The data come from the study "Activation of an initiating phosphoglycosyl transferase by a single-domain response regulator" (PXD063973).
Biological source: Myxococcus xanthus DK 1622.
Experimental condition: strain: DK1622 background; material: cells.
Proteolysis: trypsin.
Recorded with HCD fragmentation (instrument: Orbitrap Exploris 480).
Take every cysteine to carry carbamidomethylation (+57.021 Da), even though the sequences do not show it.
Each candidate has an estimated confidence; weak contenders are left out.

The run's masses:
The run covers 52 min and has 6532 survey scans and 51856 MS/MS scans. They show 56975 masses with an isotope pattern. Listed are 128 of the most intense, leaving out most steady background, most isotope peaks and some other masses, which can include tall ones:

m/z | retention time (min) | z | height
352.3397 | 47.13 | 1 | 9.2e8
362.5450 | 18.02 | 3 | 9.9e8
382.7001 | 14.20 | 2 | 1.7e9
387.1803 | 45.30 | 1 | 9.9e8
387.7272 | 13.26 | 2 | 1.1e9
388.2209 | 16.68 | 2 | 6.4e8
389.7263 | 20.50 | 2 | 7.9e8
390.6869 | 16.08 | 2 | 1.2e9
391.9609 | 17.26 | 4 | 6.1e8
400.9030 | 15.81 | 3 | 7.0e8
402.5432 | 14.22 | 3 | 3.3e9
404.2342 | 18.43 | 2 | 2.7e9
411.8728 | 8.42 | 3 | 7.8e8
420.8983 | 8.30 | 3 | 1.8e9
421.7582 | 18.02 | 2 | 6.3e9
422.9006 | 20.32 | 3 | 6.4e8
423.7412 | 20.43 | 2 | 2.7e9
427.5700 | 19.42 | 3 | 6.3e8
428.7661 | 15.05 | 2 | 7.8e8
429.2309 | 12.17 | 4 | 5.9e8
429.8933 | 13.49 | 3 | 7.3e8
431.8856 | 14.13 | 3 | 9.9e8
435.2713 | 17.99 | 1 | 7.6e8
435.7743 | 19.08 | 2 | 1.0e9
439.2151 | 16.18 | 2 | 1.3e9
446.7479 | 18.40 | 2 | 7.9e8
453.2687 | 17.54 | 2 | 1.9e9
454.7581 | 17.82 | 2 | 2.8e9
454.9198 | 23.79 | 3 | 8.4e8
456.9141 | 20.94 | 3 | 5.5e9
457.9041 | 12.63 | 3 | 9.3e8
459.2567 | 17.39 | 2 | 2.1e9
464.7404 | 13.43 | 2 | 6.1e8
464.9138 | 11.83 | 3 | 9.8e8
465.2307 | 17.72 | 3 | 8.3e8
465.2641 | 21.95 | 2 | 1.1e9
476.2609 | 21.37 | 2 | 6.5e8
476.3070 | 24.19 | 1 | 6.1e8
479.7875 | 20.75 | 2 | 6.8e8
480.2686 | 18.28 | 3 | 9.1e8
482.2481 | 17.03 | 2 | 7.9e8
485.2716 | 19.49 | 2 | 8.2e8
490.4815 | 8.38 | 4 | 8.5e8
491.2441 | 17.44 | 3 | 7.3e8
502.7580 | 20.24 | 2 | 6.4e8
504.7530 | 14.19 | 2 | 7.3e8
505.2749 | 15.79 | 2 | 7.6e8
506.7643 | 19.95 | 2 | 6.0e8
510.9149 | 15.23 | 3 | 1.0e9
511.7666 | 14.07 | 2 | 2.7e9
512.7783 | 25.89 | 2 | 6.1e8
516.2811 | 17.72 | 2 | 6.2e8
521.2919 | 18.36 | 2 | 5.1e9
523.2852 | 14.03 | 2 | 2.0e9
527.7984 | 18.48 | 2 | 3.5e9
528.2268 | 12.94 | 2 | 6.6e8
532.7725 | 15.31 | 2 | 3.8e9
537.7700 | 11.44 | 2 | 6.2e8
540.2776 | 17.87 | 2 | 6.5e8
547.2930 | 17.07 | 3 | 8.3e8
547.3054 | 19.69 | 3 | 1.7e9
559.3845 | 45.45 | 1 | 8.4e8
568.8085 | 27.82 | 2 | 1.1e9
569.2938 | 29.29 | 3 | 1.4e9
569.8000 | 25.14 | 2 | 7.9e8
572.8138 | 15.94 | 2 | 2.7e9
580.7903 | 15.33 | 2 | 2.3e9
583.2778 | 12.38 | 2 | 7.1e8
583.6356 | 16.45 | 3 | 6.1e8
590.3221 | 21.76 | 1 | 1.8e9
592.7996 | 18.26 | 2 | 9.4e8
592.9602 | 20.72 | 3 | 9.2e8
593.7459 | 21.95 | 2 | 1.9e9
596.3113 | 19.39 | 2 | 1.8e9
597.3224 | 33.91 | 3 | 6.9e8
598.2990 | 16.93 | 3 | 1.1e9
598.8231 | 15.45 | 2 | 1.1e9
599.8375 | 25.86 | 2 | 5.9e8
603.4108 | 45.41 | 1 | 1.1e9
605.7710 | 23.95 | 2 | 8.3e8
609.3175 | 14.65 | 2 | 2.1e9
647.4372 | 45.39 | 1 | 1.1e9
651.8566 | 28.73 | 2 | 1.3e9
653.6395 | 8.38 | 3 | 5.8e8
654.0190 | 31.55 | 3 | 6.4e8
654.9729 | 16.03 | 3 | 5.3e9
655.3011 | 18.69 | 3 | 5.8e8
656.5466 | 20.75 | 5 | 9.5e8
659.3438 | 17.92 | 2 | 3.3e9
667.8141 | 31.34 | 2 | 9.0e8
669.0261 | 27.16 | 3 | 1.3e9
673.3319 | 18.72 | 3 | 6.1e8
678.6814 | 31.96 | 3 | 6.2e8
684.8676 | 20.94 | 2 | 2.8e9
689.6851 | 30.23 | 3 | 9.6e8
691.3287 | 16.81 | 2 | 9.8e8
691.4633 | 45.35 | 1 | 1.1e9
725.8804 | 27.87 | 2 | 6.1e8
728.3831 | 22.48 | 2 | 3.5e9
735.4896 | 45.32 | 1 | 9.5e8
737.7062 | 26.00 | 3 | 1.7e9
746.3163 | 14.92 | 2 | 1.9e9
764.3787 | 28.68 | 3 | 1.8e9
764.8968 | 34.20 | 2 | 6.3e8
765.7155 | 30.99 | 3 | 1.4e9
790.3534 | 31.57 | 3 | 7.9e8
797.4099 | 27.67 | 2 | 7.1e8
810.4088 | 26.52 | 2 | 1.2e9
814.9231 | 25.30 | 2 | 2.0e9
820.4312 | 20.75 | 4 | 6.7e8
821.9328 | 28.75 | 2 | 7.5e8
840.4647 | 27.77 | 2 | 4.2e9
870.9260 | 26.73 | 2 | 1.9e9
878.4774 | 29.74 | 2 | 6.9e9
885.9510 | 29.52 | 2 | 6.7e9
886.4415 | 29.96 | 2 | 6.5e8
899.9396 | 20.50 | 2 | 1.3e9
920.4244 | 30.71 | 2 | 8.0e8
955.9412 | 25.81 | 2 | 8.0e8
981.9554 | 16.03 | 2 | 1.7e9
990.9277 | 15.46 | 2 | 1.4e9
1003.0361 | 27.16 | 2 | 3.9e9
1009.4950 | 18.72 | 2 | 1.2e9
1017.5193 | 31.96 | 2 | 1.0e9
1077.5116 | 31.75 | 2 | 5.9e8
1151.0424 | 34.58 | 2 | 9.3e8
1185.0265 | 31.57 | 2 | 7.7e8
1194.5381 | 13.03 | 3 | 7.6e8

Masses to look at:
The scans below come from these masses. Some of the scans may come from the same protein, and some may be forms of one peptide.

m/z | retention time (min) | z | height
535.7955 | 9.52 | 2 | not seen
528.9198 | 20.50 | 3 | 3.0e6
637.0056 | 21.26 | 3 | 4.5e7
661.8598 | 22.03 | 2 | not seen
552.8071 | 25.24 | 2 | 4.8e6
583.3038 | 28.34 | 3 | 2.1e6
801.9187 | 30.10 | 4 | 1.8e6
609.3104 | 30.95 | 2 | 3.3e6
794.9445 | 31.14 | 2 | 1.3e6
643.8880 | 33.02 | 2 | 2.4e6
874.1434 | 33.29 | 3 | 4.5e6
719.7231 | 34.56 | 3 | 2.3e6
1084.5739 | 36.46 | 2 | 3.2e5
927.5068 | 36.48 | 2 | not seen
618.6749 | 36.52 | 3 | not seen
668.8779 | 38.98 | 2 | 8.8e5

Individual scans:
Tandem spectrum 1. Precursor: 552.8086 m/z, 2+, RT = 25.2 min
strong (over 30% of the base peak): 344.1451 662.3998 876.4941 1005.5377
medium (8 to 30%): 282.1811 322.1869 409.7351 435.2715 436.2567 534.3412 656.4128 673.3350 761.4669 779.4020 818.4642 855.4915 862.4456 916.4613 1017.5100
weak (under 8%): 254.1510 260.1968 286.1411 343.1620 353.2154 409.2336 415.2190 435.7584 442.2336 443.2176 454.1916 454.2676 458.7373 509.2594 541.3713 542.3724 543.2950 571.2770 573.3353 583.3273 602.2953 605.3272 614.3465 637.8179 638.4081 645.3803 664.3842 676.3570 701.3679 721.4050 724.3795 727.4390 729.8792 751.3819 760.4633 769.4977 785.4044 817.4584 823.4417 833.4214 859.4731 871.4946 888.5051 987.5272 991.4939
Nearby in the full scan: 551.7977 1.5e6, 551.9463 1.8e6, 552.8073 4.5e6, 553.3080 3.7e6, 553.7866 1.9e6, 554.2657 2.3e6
Explained peaks:
y2: 322.1869
y3: 435.2715
y4: 534.3412
y5: 662.3998
y6: 761.4669
y7: 876.4941
y8: 1005.5377
b3: 344.1451
b4: 443.2176
b5: 571.2770
y7-17: 859.4731
y8-18: 987.5272
a4: 415.2190
int(DVQ): 343.1620
int(DVQV): 442.2336
Matches:
  VEDVQVIFR | 0.99

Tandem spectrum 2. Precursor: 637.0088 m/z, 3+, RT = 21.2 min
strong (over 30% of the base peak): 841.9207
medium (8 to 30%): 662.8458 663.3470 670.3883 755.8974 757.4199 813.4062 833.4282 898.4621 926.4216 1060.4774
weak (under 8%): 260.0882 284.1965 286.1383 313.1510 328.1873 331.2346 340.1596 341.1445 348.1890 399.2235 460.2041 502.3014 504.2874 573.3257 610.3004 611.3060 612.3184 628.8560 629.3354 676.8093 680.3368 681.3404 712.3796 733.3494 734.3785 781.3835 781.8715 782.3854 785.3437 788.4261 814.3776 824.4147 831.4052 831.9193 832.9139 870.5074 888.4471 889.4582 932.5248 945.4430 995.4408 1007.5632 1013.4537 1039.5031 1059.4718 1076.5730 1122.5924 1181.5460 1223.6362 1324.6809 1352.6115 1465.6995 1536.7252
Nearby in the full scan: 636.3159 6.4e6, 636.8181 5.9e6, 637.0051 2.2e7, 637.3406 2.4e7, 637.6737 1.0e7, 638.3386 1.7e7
Explained peaks: no assignments
Matches: unknown

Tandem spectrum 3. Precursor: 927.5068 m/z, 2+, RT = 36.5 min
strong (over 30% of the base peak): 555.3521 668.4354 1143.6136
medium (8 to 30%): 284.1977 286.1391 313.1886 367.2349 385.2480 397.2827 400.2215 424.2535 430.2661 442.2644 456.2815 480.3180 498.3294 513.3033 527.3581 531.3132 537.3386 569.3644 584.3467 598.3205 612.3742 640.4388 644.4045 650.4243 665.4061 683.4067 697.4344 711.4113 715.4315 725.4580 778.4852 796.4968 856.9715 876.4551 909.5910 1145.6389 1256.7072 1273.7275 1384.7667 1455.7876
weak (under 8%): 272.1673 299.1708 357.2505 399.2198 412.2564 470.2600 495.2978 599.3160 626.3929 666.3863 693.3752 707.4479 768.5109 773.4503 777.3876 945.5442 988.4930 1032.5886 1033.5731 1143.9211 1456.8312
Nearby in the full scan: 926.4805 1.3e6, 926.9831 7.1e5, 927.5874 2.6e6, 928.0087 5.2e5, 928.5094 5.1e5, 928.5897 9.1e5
Explained peaks:
y2: 272.1673
y6: 777.3876
y7: 876.4551
y10: 1143.6136
y11: 1256.7072
y12: 1384.7667
y13: 1455.7876
b3: 286.1391
b4: 399.2198
b5: 470.2600
b6: 598.3205
b7: 711.4113
a5: 442.2644
a7: 683.4067
int(IAQ): 313.1886
int(PAVV): 367.2349
Matches:
  GLDIAQLPAVVNYDLPR | 0.99

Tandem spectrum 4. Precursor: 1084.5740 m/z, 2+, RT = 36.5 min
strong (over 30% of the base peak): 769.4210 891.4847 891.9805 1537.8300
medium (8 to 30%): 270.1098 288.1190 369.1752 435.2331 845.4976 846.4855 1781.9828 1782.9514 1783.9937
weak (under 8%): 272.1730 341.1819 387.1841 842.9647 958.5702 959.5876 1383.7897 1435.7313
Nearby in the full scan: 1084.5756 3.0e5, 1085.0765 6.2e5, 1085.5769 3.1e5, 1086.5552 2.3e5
Explained peaks:
y2: 272.1730
y3: 435.2331
y7: 845.4976
y8: 958.5702
y13: 1383.7897
y15: 1537.8300
y15^2: 769.4210
y16^2: 842.9647
y17: 1781.9828
y17^2: 891.4847
b3: 288.1190
b4: 387.1841
b3-18: 270.1098
b4-18: 369.1752
y17^2 iso1: 891.9805
Matches:
  GETVPFPGPGGVDIPITVYPR | 0.90

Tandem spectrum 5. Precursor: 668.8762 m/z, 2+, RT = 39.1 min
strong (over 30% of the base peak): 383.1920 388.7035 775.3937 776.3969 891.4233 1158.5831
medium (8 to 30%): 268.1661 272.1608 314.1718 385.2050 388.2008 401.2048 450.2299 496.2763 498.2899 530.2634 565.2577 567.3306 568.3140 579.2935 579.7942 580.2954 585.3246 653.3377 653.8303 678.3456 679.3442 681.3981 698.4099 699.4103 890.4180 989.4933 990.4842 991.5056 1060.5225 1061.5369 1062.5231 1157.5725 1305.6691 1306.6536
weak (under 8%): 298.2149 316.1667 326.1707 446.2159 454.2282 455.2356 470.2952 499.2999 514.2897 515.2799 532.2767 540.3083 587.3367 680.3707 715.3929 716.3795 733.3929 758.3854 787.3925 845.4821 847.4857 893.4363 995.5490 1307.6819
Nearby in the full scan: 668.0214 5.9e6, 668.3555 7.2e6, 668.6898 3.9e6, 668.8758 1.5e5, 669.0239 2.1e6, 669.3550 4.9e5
Explained peaks: no assignments
Matches: no reliable match
Some peaks fit a peptide that may have been co-isolated: SIAELAIFPAVDPLDSTSR (3+), giving b3 272.1608, b4 401.2048, y4 450.2299, b5 514.2897, y5 565.2577, b6 585.3246, y6 678.3456, b7 698.4099, y7 775.3937, b8 845.4821, y8 890.4180, y9 989.4933, y10 1060.5225, y11 1157.5725

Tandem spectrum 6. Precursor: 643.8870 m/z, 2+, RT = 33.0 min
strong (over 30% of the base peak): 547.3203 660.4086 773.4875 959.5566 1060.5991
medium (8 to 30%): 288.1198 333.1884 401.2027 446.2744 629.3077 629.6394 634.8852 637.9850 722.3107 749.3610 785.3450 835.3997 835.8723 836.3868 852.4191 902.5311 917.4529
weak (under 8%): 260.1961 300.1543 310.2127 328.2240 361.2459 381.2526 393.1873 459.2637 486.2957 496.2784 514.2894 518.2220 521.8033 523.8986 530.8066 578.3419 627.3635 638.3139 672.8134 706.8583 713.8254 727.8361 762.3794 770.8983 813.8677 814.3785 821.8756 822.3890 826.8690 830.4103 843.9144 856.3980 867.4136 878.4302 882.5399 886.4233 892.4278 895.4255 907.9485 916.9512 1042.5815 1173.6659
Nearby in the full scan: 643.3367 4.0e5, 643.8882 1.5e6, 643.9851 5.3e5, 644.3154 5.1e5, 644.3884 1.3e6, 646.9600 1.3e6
Explained peaks:
y2: 260.1961
y7: 773.4875
y9: 959.5566
y10: 1060.5991
y10^2: 530.8066
y11: 1173.6659
b3: 328.2240
b5: 514.2894
y10-18: 1042.5815
y10-18^2: 521.8033
y11-18^2: 578.3419
b3-18: 310.2127
b5-18: 496.2784
a5: 486.2957
prec-18^2: 634.8852
int(TDA): 288.1198
int(LTDA): 401.2027
Matches:
  LLTDATNGKLLK | 0.60
  something unlisted | 0.40

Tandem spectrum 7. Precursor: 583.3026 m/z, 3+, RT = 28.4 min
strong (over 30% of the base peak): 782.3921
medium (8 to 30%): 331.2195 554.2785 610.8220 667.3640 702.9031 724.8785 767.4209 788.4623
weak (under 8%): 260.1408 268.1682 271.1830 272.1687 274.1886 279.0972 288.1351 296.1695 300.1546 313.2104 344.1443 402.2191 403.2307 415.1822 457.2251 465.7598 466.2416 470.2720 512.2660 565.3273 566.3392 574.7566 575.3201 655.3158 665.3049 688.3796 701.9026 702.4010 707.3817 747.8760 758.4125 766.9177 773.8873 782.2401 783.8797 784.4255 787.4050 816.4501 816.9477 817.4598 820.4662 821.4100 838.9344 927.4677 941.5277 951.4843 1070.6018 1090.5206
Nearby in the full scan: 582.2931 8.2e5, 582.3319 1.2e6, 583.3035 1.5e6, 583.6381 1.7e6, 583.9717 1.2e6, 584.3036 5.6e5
Explained peaks:
y2: 331.2195
y8^2: 554.2785
y9^2: 610.8220
y10^2: 667.3640
y11^2: 724.8785
y12^2: 782.3921
y13^2: 838.9344
b3: 300.1546
b4: 415.1822
y2-18: 313.2104
y7-17: 927.4677
y8-17: 1090.5206
int(IDD): 344.1443
Matches:
  AIDDIIYQEIQDRR | 0.99

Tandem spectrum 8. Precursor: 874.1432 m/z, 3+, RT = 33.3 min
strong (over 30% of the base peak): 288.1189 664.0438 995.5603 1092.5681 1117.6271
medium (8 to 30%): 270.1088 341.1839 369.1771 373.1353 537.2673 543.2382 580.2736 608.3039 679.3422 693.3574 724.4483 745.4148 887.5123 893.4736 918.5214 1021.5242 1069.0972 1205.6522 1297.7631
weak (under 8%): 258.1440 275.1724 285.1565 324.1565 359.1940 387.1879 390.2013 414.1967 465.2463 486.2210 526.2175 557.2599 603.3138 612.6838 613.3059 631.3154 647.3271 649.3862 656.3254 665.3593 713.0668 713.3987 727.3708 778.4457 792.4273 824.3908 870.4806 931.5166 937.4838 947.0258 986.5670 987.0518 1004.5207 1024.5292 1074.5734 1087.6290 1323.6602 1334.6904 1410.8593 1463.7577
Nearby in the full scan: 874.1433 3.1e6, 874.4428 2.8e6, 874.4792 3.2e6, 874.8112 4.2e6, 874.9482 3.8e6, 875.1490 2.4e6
Compared with scan 4, the neutral mass is about 452.27 Da heavier. Shared peaks include that scan's b3 and b4. Moved by the same mass, divided by the ion's charge: that scan's y2 to 724.4483 (y6 here), y3 to 887.5123 (y7 here), y7 to 1297.7631 (y11 here), y8 to 1410.8593 (y12 here), y15^2 to 995.5603 (y19^2 here).
Explained peaks:
y2: 275.1724
y6: 724.4483
y7: 887.5123
y9: 1087.6290
y11: 1297.7631
y11^2: 649.3862
y12: 1410.8593
y17^2: 918.5214
y18^2: 947.0258
y19^2: 995.5603
y20^2: 1069.0972
y21^2: 1117.6271
y22^3: 778.4457
b3: 288.1189
b4: 387.1879
b6: 631.3154
b14: 1323.6602
y2-17: 258.1440
y7-17: 870.4806
y19-17^2: 987.0518
b3-18: 270.1088
b4-18: 369.1771
b6-18: 613.3059
a4: 359.1940
a6: 603.3138
int(PGPGGV): 465.2463
Matches:
  GETVPFPGPGGVDIPITVYPRPVQK | 0.99
Likely also present: AVNEEIAQTLAAFDQK (2+), giving b3 285.1565, y3 390.2013, b4 414.1967, y4 537.2673, b5 543.2382, y5 608.3039, b6 656.3254, y6 679.3422, y7 792.4273, y8 893.4736, y10 1092.5681, y11 1205.6522, y12 1334.6904

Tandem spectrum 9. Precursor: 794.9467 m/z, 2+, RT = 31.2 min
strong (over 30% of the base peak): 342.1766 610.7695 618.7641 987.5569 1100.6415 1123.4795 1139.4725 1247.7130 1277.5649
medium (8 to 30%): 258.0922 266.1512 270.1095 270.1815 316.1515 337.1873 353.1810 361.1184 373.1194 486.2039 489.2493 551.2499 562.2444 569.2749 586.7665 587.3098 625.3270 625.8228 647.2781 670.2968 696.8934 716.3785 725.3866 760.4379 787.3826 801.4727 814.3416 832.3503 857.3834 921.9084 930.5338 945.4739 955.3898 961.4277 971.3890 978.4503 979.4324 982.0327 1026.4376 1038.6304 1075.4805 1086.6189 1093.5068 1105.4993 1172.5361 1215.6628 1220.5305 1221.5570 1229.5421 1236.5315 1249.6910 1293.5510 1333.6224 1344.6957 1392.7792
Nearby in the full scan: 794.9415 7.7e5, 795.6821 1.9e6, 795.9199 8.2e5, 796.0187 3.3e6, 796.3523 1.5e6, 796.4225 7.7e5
Explained peaks:
y7: 760.4379
y9: 930.5338
y10: 987.5569
y11: 1100.6415
y12: 1247.7130
b3: 342.1766
b4: 489.2493
b7: 716.3785
Matches:
  NNIFIGGLSSQALVR | 0.90
Likely also present: ACEAEGLTFIGPPASAM(+15.99)DSMGEK (3+), giving b3 361.1184, y5 551.2499, b8 832.3503, y11 1139.4725, y12 1236.5315, y13 1293.5510

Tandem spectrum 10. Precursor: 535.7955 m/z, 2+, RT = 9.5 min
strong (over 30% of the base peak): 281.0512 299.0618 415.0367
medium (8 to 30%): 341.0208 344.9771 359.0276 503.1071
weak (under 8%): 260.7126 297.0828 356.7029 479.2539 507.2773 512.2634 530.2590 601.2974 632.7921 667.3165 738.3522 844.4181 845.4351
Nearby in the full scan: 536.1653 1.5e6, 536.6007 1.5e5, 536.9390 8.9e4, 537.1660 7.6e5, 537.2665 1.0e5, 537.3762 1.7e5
Explained peaks: no assignments
Matches: no peptide assigned

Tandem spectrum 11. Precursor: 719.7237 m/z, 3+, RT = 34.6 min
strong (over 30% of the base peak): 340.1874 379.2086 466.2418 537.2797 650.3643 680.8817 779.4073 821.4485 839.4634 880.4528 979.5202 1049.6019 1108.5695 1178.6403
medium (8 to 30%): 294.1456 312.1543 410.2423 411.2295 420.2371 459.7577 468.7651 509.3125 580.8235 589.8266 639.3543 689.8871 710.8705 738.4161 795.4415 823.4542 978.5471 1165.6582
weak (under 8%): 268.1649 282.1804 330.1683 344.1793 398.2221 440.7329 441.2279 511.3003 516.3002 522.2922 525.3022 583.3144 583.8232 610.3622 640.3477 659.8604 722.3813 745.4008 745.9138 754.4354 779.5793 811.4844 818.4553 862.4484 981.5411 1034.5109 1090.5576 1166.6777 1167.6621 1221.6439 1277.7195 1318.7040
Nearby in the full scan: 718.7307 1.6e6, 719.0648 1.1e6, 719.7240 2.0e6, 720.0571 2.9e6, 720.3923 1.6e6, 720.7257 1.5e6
Explained peaks:
y3: 379.2086
y4: 466.2418
y5: 537.2797
y6: 650.3643
y7: 779.4073
y8: 880.4528
y8^2: 440.7329
y9: 979.5202
y10: 1108.5695
y11: 1221.6439
y12: 1318.7040
y12^2: 659.8604
b3: 268.1649
b5: 509.3125
b6: 610.3622
b7: 738.4161
b8: 839.4634
b10: 1049.6019
b11: 1178.6403
b12: 1277.7195
y8-18: 862.4484
y10-18: 1090.5576
b8-18: 821.4485
int(PAI): 282.1804
int(EVT-18): 312.1543
int(EVT): 330.1683
int(PIE): 340.1874
int(PAIQ): 410.2423
Matches:
  VPAIQTQTPIEVTEIASGFR | 0.98

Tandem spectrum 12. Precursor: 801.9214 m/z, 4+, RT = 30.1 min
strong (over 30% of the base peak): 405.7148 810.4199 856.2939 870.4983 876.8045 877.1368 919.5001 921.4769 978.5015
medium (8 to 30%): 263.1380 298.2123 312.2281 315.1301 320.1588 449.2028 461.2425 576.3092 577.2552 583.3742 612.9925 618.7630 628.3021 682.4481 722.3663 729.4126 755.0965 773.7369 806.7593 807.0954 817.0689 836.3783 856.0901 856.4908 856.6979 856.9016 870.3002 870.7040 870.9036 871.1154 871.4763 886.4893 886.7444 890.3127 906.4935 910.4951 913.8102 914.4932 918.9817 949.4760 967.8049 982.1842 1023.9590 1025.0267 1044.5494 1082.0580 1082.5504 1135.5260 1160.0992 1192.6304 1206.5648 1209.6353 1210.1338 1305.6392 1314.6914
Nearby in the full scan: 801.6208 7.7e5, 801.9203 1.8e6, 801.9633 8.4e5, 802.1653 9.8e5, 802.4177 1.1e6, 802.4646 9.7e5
Explained peaks:
y6: 576.3092
y8: 810.4199
y8^2: 405.7148
y17^2: 918.9817
y17^3: 612.9925
y19^2: 1025.0267
y20^2: 1082.0580
y22^2: 1160.0992
y22^3: 773.7369
y23^2: 1209.6353
y23^3: 806.7593
y25^2: 1314.6914
y25^3: 876.8045
y26^3: 919.5001
b2: 263.1380
b3: 320.1588
b4: 449.2028
b5: 577.2552
b17^2: 949.4760
y9-17: 906.4935
int(GEQ): 315.1301
y23^3 iso1: 807.0954
y25^3 iso1: 877.1368
y20^2 iso1: 1082.5504
y23^2 iso1: 1210.1338
Matches:
  YVGEQPLVGVNPDPERFDGVLLPHSVSGAR | 0.90
Likely also present: VLVVTLGPPVPPDGSR (2+), giving b3 312.2281, y6 628.3021, b7 682.4481, y9 921.4769, y10 978.5015, y12 1192.6304

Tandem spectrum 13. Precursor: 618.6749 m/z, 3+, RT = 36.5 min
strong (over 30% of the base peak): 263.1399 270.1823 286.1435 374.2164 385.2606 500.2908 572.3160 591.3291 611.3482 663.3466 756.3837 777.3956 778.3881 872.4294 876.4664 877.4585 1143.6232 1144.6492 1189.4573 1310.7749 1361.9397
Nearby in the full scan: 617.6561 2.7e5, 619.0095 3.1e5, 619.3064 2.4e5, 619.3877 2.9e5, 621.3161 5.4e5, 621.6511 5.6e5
Same neutral mass as scan 3, in a different charge state and at about the same time. Shared peaks include that scan's b3, y6, y7 and y10.
Explained peaks:
y3: 385.2606
y4: 500.2908
y5: 663.3466
y6: 777.3956
y7: 876.4664
y10: 1143.6232
y10^2: 572.3160
b3: 286.1435
int(AVV): 270.1823
Matches:
  GLDIAQLPAVVNYDLPR | 0.90

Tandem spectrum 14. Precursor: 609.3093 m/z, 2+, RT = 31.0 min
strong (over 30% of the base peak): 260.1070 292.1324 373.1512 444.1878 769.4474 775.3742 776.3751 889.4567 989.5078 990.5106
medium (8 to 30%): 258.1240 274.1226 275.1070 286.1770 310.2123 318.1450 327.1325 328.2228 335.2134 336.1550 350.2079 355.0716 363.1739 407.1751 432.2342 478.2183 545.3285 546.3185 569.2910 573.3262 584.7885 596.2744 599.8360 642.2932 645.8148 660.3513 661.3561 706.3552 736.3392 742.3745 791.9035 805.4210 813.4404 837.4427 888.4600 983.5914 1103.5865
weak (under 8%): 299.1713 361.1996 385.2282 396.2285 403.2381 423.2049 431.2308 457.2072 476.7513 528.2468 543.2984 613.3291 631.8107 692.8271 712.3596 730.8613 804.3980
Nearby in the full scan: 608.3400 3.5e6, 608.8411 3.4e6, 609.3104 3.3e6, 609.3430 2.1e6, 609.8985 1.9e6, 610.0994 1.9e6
Explained peaks:
y2: 292.1324
y3: 363.1739
y7: 804.3980
b3: 286.1770
b8: 742.3745
y2-18: 274.1226
b5-18: 396.2285
b9-18: 837.4427
Matches:
  TIAAGVNDIACL | 0.75
  something unlisted | 0.25

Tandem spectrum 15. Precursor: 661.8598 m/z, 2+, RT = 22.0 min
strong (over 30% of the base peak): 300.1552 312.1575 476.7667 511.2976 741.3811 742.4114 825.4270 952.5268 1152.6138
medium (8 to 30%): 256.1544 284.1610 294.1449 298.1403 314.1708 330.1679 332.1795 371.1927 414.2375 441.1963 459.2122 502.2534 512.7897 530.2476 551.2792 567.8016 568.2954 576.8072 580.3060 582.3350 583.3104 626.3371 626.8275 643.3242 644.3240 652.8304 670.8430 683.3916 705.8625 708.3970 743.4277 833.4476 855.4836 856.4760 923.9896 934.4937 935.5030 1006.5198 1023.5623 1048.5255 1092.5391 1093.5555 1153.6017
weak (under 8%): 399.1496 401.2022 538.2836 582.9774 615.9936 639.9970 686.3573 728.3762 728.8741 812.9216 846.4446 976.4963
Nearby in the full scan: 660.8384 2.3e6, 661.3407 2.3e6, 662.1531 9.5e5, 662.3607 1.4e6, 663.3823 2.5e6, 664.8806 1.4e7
Explained peaks:
y4: 580.3060
y5: 708.3970
y7: 952.5268
y7^2: 476.7667
y8: 1023.5623
y9: 1152.6138
y9^2: 576.8072
y10^2: 626.3371
b3: 300.1552
b4: 371.1927
y7-17: 935.5030
y9-18^2: 567.8016
y9-17^2: 568.2954
int(EAP): 298.1403
Matches:
  AVEAPFKEYIR | 0.99

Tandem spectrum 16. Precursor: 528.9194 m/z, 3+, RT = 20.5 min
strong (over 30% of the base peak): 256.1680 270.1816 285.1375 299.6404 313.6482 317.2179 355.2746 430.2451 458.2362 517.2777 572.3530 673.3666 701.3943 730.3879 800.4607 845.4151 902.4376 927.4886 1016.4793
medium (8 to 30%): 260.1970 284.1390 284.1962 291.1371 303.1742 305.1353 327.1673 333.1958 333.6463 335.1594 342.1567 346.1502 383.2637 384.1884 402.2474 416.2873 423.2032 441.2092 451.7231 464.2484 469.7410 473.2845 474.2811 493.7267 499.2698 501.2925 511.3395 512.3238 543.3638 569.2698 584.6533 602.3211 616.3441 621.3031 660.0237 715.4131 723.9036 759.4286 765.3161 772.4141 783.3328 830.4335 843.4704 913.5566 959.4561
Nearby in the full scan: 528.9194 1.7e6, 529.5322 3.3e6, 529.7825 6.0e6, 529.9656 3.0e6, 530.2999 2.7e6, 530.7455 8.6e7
Explained peaks: no assignments
Matches: not identified

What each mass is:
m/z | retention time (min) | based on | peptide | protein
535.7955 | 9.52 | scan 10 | unassigned | -
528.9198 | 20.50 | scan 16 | unassigned | -
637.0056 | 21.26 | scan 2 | unassigned | -
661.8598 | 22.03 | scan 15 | AVEAPFKEYIR | Luciferase-like monooxygenase family protein (Q1D5F6)
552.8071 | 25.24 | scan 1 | VEDVQVIFR | Lipoprotein (Q1DAB2)
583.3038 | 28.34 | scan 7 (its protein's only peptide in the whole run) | AIDDIIYQEIQDRR | Cytochrome P450 family protein (Q1D5F0) (rests on one peptide)
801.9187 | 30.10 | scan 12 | YVGEQPLVGVNPDPERFDGVLLPHSVSGAR | NAD+ kinase (Q1CY60)
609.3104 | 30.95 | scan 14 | TIAAGVNDIACL (uncertain) | Luciferase-like monooxygenase family protein (Q1D5F6), if the peptide is right
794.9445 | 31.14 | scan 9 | NNIFIGGLSSQALVR | Lipoprotein (Q1DAB2)
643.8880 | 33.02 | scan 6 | LLTDATNGKLLK (uncertain) | Lipoprotein (Q1DAB2), if the peptide is right
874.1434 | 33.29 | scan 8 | GETVPFPGPGGVDIPITVYPRPVQK | Luciferase-like monooxygenase family protein (Q1D5F6)
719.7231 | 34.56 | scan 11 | VPAIQTQTPIEVTEIASGFR | Lipoprotein (Q1DAB2)
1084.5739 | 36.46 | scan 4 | GETVPFPGPGGVDIPITVYPR | Luciferase-like monooxygenase family protein (Q1D5F6)
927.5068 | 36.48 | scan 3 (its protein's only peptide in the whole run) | GLDIAQLPAVVNYDLPR | rhlE (rests on one peptide)
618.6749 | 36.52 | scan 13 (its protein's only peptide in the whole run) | GLDIAQLPAVVNYDLPR | rhlE (rests on one peptide)
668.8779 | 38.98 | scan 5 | unassigned | -

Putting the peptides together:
- Scans 1, 9 and 11: 3 peptides of Lipoprotein (MXAN_2188, Q1DAB2). These scans cover residues 148-167, 261-269 and 438-452 of its 502 residues. Scan 6 may belong here too.
- Scans 4, 8 and 15: 3 peptides of Luciferase-like monooxygenase family protein (MXAN_3937, Q1D5F6). These scans cover residues 160-184 and 262-272 of its 366 residues. Scan 14 may belong here too.